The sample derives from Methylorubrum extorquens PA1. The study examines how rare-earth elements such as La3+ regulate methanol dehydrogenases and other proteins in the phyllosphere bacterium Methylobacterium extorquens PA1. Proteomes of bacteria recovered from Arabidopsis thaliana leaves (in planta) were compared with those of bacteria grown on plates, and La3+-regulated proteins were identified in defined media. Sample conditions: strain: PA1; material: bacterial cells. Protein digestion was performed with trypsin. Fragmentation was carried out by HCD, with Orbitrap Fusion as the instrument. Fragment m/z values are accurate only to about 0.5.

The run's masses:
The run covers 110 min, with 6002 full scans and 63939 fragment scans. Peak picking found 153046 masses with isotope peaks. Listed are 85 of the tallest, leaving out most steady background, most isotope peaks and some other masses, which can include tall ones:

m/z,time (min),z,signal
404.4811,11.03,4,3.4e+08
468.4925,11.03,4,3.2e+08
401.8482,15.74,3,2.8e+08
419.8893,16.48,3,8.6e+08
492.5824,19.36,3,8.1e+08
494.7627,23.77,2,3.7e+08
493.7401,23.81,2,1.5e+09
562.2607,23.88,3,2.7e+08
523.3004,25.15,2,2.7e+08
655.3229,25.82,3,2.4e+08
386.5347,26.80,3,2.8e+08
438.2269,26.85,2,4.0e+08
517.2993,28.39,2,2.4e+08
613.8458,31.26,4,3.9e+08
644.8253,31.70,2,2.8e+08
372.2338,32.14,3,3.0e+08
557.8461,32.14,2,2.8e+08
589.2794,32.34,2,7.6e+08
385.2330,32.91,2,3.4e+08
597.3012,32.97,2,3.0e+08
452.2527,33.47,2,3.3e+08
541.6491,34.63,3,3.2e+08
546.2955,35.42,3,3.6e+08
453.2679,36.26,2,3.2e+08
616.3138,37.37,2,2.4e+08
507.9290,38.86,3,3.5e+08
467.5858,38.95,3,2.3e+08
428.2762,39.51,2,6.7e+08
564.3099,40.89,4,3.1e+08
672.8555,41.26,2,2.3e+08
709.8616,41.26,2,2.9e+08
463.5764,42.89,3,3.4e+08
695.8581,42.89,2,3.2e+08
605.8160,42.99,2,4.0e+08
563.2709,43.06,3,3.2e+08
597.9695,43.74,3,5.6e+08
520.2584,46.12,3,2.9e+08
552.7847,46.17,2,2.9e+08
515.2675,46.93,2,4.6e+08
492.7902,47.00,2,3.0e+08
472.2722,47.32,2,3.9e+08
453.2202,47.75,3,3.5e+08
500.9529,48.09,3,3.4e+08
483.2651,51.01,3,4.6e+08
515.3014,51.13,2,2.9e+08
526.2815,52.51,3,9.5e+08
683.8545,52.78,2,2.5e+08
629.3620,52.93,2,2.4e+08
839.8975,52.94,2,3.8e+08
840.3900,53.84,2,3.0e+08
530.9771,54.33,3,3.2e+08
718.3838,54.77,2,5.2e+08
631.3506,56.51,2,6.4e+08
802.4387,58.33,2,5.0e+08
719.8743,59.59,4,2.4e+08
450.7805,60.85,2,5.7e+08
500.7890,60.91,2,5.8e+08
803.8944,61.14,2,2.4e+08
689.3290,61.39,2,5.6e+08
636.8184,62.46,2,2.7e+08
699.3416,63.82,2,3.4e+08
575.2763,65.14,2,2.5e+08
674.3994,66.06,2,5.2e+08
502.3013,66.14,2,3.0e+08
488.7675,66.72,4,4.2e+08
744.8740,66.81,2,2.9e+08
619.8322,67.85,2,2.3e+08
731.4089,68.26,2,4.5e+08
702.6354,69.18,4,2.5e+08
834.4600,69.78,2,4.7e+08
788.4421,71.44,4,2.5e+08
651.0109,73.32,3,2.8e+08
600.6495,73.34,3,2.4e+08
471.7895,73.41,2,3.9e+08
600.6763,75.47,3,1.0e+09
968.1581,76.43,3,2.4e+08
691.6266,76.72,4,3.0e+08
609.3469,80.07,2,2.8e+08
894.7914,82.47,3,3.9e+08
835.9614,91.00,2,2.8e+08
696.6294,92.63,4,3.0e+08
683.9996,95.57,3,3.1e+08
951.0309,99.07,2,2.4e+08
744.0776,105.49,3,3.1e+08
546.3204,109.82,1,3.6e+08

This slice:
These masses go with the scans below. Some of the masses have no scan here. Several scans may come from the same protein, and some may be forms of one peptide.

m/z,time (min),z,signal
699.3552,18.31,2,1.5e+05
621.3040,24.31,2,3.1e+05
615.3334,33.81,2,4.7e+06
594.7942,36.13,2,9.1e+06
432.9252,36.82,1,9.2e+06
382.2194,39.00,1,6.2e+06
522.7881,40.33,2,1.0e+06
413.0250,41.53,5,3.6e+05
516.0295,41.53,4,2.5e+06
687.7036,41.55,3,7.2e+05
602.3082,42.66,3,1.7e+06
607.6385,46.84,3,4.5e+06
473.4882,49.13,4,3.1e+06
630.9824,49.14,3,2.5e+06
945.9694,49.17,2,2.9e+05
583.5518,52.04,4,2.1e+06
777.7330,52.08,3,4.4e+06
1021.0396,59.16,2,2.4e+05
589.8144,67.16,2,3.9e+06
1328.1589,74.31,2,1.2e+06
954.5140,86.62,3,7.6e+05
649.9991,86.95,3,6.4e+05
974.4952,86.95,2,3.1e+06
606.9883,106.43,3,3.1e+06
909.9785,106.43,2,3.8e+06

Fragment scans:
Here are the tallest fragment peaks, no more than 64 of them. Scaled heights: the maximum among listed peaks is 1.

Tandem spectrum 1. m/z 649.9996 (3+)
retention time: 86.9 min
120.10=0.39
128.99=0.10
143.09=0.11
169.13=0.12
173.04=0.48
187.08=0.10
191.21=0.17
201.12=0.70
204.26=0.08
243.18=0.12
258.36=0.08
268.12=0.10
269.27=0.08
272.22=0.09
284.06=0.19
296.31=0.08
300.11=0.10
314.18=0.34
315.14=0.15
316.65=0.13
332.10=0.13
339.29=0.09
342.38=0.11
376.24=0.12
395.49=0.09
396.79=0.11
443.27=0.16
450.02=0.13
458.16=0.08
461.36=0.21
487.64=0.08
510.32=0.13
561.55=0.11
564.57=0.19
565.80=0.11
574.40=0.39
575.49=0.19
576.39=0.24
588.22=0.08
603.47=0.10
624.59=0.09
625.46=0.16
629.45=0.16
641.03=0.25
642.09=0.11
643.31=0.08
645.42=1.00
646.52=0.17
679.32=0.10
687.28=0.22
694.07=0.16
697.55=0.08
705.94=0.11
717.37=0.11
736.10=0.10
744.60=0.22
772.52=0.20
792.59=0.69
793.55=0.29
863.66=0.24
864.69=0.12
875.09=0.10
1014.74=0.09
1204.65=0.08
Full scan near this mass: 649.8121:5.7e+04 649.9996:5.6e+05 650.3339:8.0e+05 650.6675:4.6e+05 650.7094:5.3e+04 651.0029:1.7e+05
Fragment annotation: 204.26 y2, 574.40 y5, 645.42 y6, 792.59 y7, 396.79 y7^2, 863.66 y8, 1204.65 y12, 687.28 y14^2, 201.12 b2, 314.18 b3, 576.39 b5, 1014.74 b10, 296.31 b3-H2O, 173.04 a2, 443.27 b4-H2O or y4-H2O, 461.36 y4 or b4, 120.10 immonium F, 575.49 y5 13C, 646.52 y6 13C, 793.55 y7 13C, 864.69 y8 13C
Candidate peptides:
  AELFDPAVGNAAFALEQGK, 99%

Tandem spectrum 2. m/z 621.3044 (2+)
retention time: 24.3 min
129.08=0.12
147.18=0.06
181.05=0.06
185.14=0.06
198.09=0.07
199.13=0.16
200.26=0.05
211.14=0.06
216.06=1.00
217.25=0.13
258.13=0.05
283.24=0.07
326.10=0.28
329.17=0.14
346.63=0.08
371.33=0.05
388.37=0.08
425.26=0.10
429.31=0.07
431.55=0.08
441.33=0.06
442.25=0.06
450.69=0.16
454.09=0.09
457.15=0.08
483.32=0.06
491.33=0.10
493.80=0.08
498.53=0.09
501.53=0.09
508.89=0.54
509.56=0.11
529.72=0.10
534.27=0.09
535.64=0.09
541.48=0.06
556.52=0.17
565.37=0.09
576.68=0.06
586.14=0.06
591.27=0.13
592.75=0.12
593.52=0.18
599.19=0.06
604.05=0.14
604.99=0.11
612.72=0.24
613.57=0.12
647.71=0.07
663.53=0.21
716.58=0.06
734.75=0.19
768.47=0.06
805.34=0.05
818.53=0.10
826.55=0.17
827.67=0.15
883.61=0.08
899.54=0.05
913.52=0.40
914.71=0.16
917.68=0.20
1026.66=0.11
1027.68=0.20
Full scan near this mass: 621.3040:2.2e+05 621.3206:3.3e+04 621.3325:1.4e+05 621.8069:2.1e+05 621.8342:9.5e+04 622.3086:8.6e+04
Fragment annotation: 147.18 y1, 491.33 y4, 663.53 y6, 826.55 y7, 913.52 y8, 1026.66 y9, 216.06 b2, 329.17 b3, 258.13 y2-H2O, 198.09 b2-H2O, 199.13 b2-NH3, 388.37 a4, 612.72 prec-H2O^2, 914.71 y8 13C
Candidate peptides:
  SQLSYATNTEK, 99%

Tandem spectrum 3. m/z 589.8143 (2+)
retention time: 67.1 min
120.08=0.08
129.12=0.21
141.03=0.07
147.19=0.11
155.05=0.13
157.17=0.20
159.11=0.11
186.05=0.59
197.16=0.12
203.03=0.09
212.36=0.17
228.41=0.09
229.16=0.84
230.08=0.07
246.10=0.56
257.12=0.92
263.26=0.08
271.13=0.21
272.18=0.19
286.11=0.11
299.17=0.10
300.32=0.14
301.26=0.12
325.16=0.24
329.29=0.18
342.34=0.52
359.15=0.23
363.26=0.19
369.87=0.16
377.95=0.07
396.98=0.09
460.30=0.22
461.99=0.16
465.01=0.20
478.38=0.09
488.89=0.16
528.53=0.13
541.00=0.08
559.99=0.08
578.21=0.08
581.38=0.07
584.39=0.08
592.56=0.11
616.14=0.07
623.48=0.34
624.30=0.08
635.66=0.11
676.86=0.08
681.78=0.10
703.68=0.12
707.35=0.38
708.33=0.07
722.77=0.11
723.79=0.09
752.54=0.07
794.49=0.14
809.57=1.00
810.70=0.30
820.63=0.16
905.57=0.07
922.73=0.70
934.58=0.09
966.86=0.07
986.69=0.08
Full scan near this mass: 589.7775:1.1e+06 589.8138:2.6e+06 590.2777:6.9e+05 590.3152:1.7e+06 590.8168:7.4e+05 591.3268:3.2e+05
Fragment annotation: 147.19 y1, 246.10 y2, 460.30 y4, 623.48 y5, 809.57 y6, 922.73 y7, 461.99 y7^2, 129.12 b2, 186.05 b3, 257.12 b4, 229.16 a4 or y2-NH3, 159.11 immonium W, 624.30 y5 13C, 810.70 y6 13C
Candidate peptides:
  AGGAIWYDVVK, 99%

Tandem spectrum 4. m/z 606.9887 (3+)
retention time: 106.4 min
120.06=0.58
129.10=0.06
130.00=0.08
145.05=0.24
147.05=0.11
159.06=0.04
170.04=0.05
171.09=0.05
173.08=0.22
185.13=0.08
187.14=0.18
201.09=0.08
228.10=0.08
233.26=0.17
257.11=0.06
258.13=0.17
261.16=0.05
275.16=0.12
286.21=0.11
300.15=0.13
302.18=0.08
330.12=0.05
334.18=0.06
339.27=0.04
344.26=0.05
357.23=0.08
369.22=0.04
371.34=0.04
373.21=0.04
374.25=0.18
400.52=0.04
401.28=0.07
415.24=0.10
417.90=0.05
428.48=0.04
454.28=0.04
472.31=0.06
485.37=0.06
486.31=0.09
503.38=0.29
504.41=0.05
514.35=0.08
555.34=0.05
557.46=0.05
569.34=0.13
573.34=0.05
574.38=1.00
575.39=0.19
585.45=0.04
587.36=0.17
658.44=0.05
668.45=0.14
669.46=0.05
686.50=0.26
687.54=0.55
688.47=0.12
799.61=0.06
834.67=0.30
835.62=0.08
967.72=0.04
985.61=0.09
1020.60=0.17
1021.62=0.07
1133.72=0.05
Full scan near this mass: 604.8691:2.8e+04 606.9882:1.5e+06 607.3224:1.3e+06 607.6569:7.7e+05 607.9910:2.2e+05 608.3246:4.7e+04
Fragment annotation: 147.05 y1, 275.16 y2, 374.25 y3, 503.38 y4, 574.38 y5, 687.54 y6, 834.67 y7, 417.90 y7^2, 1020.60 y9, 1133.72 y10, 173.08 b2, 286.21 b3, 357.23 b4, 472.31 b5, 587.36 b6, 686.50 b7, 799.61 b8, 400.52 b8^2, 985.61 b10, 485.37 y4-H2O, 486.31 y4-NH3, 339.27 b4-H2O, 454.28 b5-H2O, 569.34 b6-H2O, 668.45 b7-H2O, 145.05 a2, 258.13 y2-NH3 or a3, 120.06 immonium F, 504.41 y4 13C, 575.39 y5 13C, 688.47 y6 13C, 835.62 y7 13C, 1021.62 y9 13C
Candidate peptides:
  TALADDVLGEFIAEVQK, 99%

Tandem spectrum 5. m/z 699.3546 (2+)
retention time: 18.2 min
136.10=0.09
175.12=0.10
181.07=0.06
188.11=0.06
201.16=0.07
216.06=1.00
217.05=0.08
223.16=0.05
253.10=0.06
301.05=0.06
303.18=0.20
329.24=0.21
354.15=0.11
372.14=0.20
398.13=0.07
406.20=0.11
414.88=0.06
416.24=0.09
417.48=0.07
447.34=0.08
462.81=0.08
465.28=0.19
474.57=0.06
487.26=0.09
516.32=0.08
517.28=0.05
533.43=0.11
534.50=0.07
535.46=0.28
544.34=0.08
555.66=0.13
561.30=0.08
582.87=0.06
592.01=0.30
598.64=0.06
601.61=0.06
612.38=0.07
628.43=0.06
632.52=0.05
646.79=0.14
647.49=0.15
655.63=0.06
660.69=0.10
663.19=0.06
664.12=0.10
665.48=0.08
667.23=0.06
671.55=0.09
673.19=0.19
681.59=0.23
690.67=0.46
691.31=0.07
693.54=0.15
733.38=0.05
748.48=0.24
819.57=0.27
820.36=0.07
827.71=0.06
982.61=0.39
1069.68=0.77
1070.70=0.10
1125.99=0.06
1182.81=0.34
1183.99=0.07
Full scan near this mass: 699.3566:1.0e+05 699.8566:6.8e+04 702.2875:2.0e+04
Compared with scan 2, the neutral mass is about 156.10 Da heavier. Shared peaks include scan 2's b2 and b3. Shifted by that mass: that scan's y1 to 303.18 (y2 here), y4 to 647.49 (y5 here), y6 to 819.57 (y7 here), y7 to 982.61 (y8 here), y8 to 1069.68 (y9 here).
Fragment annotation: 175.12 y1, 303.18 y2, 533.43 y4, 647.49 y5, 748.48 y6, 819.57 y7, 982.61 y8, 1069.68 y9, 535.46 y9^2, 1182.81 y10, 592.01 y10^2, 216.06 b2, 329.24 b3, 416.24 b4, 612.38 b11^2, 516.32 y4-NH3, 582.87 y10-H2O^2, 561.30 b5-H2O, 632.52 b6-H2O, 733.38 b7-H2O, 188.11 a2, 690.67 prec-H2O^2, 136.10 immonium Y, 1070.70 y9 13C, 1183.99 y10 13C
Candidate peptides:
  SQLSYATNTEKR, 99%

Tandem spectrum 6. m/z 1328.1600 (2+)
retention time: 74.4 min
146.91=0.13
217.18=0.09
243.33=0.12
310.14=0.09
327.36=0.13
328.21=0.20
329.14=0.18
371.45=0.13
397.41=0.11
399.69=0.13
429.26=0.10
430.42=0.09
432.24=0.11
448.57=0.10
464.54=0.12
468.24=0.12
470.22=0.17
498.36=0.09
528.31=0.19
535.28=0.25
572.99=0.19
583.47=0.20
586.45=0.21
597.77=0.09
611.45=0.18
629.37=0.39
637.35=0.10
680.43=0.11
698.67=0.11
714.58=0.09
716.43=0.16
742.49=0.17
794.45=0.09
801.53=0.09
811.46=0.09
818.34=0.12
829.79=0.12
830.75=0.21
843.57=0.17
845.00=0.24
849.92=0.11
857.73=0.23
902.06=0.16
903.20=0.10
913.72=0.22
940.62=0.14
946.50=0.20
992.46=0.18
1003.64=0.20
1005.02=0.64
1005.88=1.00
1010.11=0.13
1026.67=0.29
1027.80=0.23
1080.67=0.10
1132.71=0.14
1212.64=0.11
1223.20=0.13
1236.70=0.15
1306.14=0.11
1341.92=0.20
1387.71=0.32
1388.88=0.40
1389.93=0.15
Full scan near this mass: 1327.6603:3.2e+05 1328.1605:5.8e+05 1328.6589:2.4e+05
Fragment annotation: no assignments
Candidate peptides: unidentified

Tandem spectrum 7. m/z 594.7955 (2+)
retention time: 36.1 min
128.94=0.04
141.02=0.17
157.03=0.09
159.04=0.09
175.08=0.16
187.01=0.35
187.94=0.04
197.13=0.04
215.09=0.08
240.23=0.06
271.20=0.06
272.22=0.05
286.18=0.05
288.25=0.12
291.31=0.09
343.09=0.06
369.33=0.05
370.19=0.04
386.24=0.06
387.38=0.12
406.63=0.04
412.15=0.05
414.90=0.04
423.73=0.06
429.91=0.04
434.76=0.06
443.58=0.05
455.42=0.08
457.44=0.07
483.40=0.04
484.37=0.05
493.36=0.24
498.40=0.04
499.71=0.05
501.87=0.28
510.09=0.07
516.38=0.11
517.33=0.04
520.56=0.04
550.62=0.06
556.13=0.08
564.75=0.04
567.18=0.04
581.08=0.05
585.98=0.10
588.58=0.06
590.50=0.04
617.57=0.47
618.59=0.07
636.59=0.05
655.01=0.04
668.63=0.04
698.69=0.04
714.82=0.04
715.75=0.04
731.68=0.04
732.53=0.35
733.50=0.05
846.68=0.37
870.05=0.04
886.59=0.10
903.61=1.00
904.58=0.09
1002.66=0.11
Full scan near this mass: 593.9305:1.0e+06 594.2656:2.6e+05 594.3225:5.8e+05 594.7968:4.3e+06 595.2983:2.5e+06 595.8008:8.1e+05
Fragment annotation: 175.08 y1, 288.25 y2, 387.38 y3, 516.38 y4, 617.57 y5, 732.53 y6, 846.68 y7, 903.61 y8, 1002.66 y9, 501.87 y9^2, 187.01 b2, 286.18 b3, 457.44 b5, 157.03 y1-H2O, 369.33 y3-H2O, 498.40 y4-H2O, 886.59 y8-NH3, 159.04 a2, 585.98 prec-H2O^2, 517.33 y4 13C, 618.59 y5 13C, 733.50 y6 13C, 904.58 y8 13C
Candidate peptides:
  ADVGNDTEVLR, 99%

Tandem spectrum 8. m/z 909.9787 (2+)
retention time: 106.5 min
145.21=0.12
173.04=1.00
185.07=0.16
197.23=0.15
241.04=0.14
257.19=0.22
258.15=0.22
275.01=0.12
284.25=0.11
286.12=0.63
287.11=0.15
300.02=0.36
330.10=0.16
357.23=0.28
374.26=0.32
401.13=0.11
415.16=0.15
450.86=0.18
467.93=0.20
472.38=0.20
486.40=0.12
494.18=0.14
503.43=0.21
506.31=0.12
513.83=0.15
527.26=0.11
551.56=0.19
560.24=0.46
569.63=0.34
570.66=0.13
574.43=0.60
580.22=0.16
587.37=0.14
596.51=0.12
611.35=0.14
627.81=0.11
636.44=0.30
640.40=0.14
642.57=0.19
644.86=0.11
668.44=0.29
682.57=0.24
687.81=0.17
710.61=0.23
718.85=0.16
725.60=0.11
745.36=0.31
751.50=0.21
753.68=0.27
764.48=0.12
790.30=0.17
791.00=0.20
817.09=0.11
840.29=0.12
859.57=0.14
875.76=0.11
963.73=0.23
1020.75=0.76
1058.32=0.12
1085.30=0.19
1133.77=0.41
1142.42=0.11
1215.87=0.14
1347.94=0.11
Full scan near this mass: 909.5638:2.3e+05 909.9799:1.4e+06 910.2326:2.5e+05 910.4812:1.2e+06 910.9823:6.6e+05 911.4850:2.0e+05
The same neutral mass as scan 4, at another charge and at about the same time. Shared peaks include scan 4's b4, b5, b6, y3, y4, y5, y9 and y10.
Fragment annotation: 374.26 y3, 503.43 y4, 574.43 y5, 963.73 y8, 1020.75 y9, 1133.77 y10, 1347.94 y12, 859.57 y16^2, 173.04 b2, 286.12 b3, 357.23 b4, 472.38 b5, 587.37 b6, 257.19 y2-H2O, 486.40 y4-NH3, 1215.87 y11-NH3, 668.44 b7-H2O, 145.21 a2, 258.15 a3 or y2-NH3
Candidate peptides:
  TALADDVLGEFIAEVQK, 99%

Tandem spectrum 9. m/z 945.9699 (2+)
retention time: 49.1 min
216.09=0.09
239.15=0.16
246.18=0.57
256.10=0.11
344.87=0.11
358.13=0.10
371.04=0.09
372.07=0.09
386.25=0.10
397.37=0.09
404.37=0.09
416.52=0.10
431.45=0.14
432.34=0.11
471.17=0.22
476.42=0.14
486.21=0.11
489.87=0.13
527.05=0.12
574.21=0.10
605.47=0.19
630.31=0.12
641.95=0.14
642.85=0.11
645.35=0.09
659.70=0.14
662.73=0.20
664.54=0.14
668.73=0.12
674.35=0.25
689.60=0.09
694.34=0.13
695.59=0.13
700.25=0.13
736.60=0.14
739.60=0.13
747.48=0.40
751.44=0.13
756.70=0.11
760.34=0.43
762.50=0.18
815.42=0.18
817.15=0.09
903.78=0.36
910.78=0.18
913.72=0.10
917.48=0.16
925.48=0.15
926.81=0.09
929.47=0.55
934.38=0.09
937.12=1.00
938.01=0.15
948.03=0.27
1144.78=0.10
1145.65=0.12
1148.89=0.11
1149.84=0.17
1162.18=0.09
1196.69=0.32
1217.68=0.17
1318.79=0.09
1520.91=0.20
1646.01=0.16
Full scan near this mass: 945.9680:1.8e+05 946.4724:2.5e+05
Fragment annotation: 246.18 y2, 674.35 y6, 917.48 y8, 1144.78 y10, 630.31 y11^2, 1520.91 y14, 256.10 b2, 371.04 b3, 747.48 b7, 1217.68 b11, 1646.01 b15, 239.15 b2-NH3, 937.12 prec-H2O^2
Candidate peptides:
  VRDGGFDKVQDAIEDAR, 99%

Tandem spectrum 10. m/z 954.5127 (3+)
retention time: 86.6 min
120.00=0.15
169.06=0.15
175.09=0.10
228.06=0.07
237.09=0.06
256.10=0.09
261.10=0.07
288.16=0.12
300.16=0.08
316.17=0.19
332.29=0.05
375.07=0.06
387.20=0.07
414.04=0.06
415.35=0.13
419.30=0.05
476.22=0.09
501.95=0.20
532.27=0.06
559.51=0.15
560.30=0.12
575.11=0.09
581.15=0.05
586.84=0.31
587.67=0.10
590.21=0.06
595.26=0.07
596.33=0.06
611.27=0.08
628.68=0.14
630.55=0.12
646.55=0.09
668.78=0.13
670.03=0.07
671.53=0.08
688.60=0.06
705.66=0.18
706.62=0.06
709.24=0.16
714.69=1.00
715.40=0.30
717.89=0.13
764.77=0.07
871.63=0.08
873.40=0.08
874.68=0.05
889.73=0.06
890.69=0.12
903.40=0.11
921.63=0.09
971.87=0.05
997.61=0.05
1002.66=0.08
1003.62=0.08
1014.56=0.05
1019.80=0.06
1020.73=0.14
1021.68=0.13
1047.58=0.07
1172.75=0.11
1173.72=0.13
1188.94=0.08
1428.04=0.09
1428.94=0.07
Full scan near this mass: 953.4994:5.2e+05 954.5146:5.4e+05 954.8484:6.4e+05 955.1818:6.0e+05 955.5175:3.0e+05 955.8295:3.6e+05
Fragment annotation: 175.09 y1, 288.16 y2, 476.22 y4, 688.60 y6, 1172.75 y11, 586.84 y11^2, 1428.04 y14, 714.69 y14^2, 921.63 y18^2, 646.55 b6, 889.73 b9, 1020.73 b10, 559.51 b11^2, 1188.94 b12, 668.78 b13^2, 717.89 b14^2, 671.53 y6-NH3, 705.66 y14-H2O^2, 300.16 b3-H2O, 871.63 b9-H2O, 1002.66 b10-H2O, 709.24 b14-H2O^2, 873.40 y17^2 or y8, 120.00 immonium F, 1428.94 y14 13C
Candidate peptides:
  AVFKVTAATMPAFVPGTPSDGQLVTSLR, 99%

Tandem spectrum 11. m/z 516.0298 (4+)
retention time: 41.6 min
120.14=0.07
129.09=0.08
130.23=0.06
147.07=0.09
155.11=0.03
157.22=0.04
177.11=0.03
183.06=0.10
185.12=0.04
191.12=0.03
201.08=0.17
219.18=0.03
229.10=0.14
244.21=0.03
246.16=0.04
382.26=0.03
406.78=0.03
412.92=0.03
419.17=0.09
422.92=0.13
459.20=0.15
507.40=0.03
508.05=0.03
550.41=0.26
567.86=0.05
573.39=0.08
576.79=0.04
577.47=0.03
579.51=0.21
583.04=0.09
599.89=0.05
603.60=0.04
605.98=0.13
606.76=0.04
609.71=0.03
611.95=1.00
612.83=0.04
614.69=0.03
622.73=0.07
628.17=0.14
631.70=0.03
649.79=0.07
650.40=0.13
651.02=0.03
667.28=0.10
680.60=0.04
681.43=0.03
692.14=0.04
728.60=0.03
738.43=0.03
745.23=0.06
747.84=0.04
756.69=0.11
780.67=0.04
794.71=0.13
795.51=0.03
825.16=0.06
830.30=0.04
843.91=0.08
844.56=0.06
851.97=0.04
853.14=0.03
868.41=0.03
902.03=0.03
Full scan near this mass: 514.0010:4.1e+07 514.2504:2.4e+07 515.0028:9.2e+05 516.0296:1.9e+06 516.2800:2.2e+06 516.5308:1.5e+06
Fragment annotation: 147.07 y1, 246.16 y2, 844.56 y7, 422.92 y7^2, 628.17 y11^2, 419.17 y11^3, 756.69 y13^2, 825.16 y14^2, 868.41 y15^2, 611.95 y16^3, 229.10 b2, 794.71 b14^2, 129.09 y1-H2O, 201.08 a2, 550.41 b5 or y14^3, 579.51 y10^2 or y15^3
Candidate peptides:
  IDPSHEKPLAEVRDEVVK, 99%

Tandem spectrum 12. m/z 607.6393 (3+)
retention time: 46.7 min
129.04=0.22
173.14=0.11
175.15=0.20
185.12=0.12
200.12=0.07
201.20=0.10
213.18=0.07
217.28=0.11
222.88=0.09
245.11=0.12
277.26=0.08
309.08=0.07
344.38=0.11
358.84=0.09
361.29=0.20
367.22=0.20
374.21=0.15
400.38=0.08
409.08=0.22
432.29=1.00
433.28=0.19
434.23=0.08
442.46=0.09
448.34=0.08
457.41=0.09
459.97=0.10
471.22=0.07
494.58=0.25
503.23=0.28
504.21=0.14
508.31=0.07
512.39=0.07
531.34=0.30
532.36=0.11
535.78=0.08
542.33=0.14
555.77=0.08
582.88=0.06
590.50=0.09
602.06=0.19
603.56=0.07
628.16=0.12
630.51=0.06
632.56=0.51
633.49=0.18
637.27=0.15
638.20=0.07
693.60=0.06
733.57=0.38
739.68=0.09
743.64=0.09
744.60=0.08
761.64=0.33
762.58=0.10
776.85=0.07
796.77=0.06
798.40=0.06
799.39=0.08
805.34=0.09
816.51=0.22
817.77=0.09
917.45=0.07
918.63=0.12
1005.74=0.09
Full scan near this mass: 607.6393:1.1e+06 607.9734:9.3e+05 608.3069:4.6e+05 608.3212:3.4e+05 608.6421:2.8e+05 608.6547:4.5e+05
Fragment annotation: 175.15 y1, 361.29 y3, 432.29 y4, 531.34 y5, 632.56 y6, 761.64 y7, 503.23 y9^2, 200.12 b2, 442.46 b4, 816.51 b8, 409.08 b8^2, 457.41 b9^2, 512.39 b5-NH3, 798.40 b8-H2O, 799.39 b8-NH3, 448.34 b9-H2O^2, 602.06 prec-H2O^3, 433.28 y4 13C, 532.36 y5 13C, 633.49 y6 13C, 762.58 y7 13C
Candidate peptides:
  AKIESGETPFETVAADR, 99%

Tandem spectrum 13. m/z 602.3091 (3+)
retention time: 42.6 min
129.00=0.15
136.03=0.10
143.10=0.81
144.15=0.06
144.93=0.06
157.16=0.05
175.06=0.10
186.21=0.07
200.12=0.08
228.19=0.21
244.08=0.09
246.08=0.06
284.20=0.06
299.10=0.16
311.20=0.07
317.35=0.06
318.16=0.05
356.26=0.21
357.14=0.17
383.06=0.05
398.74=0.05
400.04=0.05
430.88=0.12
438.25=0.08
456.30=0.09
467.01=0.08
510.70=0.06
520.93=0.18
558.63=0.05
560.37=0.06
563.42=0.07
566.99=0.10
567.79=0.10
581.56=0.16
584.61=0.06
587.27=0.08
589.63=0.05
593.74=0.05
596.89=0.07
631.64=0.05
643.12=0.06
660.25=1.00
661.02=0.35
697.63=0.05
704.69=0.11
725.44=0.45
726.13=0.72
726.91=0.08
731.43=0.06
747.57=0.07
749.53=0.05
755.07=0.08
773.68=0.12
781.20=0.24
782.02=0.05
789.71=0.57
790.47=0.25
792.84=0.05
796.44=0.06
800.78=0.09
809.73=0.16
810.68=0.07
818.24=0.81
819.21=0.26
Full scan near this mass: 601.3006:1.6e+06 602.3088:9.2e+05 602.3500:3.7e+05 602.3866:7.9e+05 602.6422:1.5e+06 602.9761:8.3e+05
Fragment annotation: no assignments
Candidate peptides: none found

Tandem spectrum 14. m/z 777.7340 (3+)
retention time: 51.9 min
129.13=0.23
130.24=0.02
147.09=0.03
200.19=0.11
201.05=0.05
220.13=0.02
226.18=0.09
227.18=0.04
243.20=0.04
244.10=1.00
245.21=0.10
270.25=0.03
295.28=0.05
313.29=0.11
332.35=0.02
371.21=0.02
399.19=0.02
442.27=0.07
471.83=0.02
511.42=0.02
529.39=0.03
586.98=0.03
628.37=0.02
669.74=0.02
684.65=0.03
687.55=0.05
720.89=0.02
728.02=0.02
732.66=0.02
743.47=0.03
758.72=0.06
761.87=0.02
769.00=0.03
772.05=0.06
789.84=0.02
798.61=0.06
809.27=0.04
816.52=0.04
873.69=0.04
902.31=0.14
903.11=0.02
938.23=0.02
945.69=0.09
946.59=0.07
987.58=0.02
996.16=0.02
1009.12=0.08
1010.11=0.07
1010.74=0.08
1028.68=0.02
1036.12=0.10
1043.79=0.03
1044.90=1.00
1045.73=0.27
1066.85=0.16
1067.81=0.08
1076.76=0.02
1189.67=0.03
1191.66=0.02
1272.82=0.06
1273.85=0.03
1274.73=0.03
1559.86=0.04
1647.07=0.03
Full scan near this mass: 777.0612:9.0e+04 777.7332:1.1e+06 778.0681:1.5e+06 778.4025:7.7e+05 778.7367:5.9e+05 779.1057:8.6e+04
Relative to scan 12, this peptide measures about 510.28 Da heavier. Recurring here: that scan's b2, b4 and b8. Shifted by that mass, divided by the ion's charge: that scan's y9^2 to 758.72 (y14^2 here).
Fragment annotation: 147.09 y1, 244.10 y2, 758.72 y14^2, 809.27 y15^2, 873.69 y16^2, 945.69 y18^2, 1066.85 y20^2, 200.19 b2, 313.29 b3, 442.27 b4, 816.52 b8, 1189.67 b11, 1044.90 b20^2, 129.13 y1-H2O, 226.18 y2-H2O, 295.28 b3-H2O, 902.31 y17^2 or b17^2, 772.05 prec-H2O^3
Candidate peptides:
  AKIESGETPFETVAADRGLDPK, 98%

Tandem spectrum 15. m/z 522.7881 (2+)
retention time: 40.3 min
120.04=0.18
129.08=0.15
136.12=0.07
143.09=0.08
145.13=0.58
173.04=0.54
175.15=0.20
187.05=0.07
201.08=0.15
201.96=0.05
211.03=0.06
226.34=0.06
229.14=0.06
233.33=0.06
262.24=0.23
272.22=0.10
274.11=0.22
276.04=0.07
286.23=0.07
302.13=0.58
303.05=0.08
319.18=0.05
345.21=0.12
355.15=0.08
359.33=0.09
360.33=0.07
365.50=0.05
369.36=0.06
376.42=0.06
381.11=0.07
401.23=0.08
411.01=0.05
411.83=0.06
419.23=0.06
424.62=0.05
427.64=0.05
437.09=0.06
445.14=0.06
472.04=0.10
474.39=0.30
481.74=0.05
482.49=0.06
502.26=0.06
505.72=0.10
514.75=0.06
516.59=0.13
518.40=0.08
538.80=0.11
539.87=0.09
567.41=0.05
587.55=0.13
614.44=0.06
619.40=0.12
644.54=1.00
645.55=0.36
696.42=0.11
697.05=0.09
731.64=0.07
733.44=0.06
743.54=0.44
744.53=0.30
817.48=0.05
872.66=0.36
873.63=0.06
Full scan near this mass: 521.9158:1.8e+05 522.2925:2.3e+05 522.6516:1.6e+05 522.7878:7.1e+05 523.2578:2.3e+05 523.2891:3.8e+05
Fragment annotation: 175.15 y1, 345.21 y3, 474.39 y4, 587.55 y5, 644.54 y6, 743.54 y7, 872.66 y8, 173.04 b2, 302.13 b3, 401.23 b4, 145.13 a2, 274.11 y2 or a3, 645.55 y6 13C, 873.63 y8 13C
Candidate peptides:
  TAEVGLEAVR, 99%

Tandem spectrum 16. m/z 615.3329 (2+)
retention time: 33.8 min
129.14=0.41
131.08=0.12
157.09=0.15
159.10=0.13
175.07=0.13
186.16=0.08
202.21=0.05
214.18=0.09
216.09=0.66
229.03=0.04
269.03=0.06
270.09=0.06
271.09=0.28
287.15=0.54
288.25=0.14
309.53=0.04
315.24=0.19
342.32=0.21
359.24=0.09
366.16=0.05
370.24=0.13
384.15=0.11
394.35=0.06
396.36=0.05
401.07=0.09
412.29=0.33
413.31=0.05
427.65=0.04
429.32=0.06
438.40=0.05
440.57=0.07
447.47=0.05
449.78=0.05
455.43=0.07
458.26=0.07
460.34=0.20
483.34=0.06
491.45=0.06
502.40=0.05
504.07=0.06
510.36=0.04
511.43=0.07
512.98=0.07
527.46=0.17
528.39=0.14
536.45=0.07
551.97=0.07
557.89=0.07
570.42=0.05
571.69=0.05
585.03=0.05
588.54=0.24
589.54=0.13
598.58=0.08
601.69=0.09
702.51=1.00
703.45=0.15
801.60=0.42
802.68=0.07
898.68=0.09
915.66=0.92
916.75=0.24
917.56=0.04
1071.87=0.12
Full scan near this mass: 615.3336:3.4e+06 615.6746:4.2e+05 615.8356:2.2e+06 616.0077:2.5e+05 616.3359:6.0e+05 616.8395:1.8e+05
Fragment annotation: 175.07 y1, 359.24 y3, 460.34 y4, 588.54 y5, 702.51 y6, 801.60 y7, 915.66 y8, 1071.87 y10, 536.45 y10^2, 159.10 b2, 216.09 b3, 315.24 b4, 429.32 b5, 157.09 y1-H2O, 342.32 y3-NH3, 570.42 y5-H2O, 898.68 y8-NH3, 527.46 y10-H2O^2, 412.29 b5-NH3, 510.36 b6-H2O, 511.43 b6-NH3, 131.08 a2, 287.15 a4, 413.31 b5-NH3 13C, 703.45 y6 13C, 802.68 y7 13C, 916.75 y8 13C
Candidate peptides:
  SAGVNVNQTALR, 99%

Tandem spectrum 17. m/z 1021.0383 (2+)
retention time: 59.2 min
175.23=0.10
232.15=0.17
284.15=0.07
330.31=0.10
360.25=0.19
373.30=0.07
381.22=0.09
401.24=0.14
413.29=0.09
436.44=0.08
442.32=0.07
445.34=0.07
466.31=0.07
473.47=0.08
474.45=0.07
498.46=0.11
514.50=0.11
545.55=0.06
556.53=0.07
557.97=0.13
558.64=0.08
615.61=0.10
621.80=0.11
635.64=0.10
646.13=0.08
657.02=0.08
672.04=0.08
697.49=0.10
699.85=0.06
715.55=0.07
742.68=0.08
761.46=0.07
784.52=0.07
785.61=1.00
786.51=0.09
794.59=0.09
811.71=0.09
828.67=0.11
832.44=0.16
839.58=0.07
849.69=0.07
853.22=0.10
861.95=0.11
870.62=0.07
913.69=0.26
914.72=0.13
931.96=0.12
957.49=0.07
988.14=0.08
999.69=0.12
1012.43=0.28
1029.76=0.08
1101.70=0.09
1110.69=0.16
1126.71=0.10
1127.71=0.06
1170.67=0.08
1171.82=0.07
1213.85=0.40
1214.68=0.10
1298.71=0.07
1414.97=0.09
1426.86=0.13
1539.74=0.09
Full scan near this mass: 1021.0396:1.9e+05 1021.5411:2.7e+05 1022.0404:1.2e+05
Fragment annotation: 175.23 y1, 232.15 y2, 360.25 y3, 473.47 y4, 785.61 y8, 913.69 y9, 1126.71 y11, 1213.85 y12, 657.02 y13^2, 1426.86 y14, 330.31 b3, 401.24 b4, 514.50 b5, 615.61 b6, 828.67 b8, 1029.76 b10, 556.53 y5-H2O, 811.71 b8-NH3, 1110.69 b11-H2O, 373.30 a4, 1012.43 prec-H2O^2, 786.51 y8 13C, 914.72 y9 13C, 1127.71 y11 13C, 1214.68 y12 13C
Candidate peptides:
  LTDALTNVSNVQPGGTIQGR, 99%

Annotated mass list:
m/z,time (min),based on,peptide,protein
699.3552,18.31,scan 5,SQLSYATNTEKR,Efflux RND transporter periplasmic adaptor subunit (A0AAX3WK98)
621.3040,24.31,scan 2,SQLSYATNTEK,Efflux RND transporter periplasmic adaptor subunit (A0AAX3WK98)
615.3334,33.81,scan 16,SAGVNVNQTALR,Parvulin-like PPIase (A0A2N9AJ84)
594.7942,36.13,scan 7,ADVGNDTEVLR,Parvulin-like PPIase (A0A2N9AJ84)
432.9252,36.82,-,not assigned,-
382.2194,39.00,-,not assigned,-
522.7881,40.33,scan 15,TAEVGLEAVR,Efflux RND transporter periplasmic adaptor subunit (A0AAX3WK98)
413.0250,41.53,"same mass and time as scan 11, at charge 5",IDPSHEKPLAEVRDEVVK,Parvulin-like PPIase (A0A2N9AJ84)
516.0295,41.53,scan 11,IDPSHEKPLAEVRDEVVK,Parvulin-like PPIase (A0A2N9AJ84)
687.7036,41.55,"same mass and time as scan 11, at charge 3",IDPSHEKPLAEVRDEVVK,Parvulin-like PPIase (A0A2N9AJ84)
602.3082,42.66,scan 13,not assigned,-
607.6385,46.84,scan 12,AKIESGETPFETVAADR,Parvulin-like PPIase (A0A2N9AJ84)
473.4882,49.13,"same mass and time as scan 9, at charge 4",VRDGGFDKVQDAIEDAR,Parvulin-like PPIase (A0A2N9AJ84)
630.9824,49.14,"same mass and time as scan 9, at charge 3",VRDGGFDKVQDAIEDAR,Parvulin-like PPIase (A0A2N9AJ84)
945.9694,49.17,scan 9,VRDGGFDKVQDAIEDAR,Parvulin-like PPIase (A0A2N9AJ84)
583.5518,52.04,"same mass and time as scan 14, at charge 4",AKIESGETPFETVAADRGLDPK,Parvulin-like PPIase (A0A2N9AJ84)
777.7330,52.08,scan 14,AKIESGETPFETVAADRGLDPK,Parvulin-like PPIase (A0A2N9AJ84)
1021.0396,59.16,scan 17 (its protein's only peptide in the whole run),LTDALTNVSNVQPGGTIQGR,TonB-dependent receptor (A0A1S1P9W3) (rests on one peptide)
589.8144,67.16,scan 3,AGGAIWYDVVK,Parvulin-like PPIase (A0A2N9AJ84)
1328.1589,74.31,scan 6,not assigned,-
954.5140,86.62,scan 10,AVFKVTAATMPAFVPGTPSDGQLVTSLR,Parvulin-like PPIase (A0A2N9AJ84)
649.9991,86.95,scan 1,AELFDPAVGNAAFALEQGK,Parvulin-like PPIase (A0A2N9AJ84)
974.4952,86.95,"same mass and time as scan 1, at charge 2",AELFDPAVGNAAFALEQGK,Parvulin-like PPIase (A0A2N9AJ84)
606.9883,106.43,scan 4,TALADDVLGEFIAEVQK,Parvulin-like PPIase (A0A2N9AJ84)
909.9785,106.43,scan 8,TALADDVLGEFIAEVQK,Parvulin-like PPIase (A0A2N9AJ84)

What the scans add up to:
- Scans 1, 3, 4, 7, 8, 9, 10, 11, 12, 14 and 16: 10 peptides of Parvulin-like PPIase (TK0001_0628, A0A2N9AJ84, Methylorubrum extorquens). These scans cover residues 291-312, 322-340, 383-399, 450-460, 463-491 and 571-627 of its 634 residues.
- Scans 2, 5 and 15: 3 peptides of Efflux RND transporter periplasmic adaptor subunit (KEC54_07025, A0AAX3WK98, Methylorubrum extorquens). These scans cover residues 152-163 and 194-203 of its 417 residues.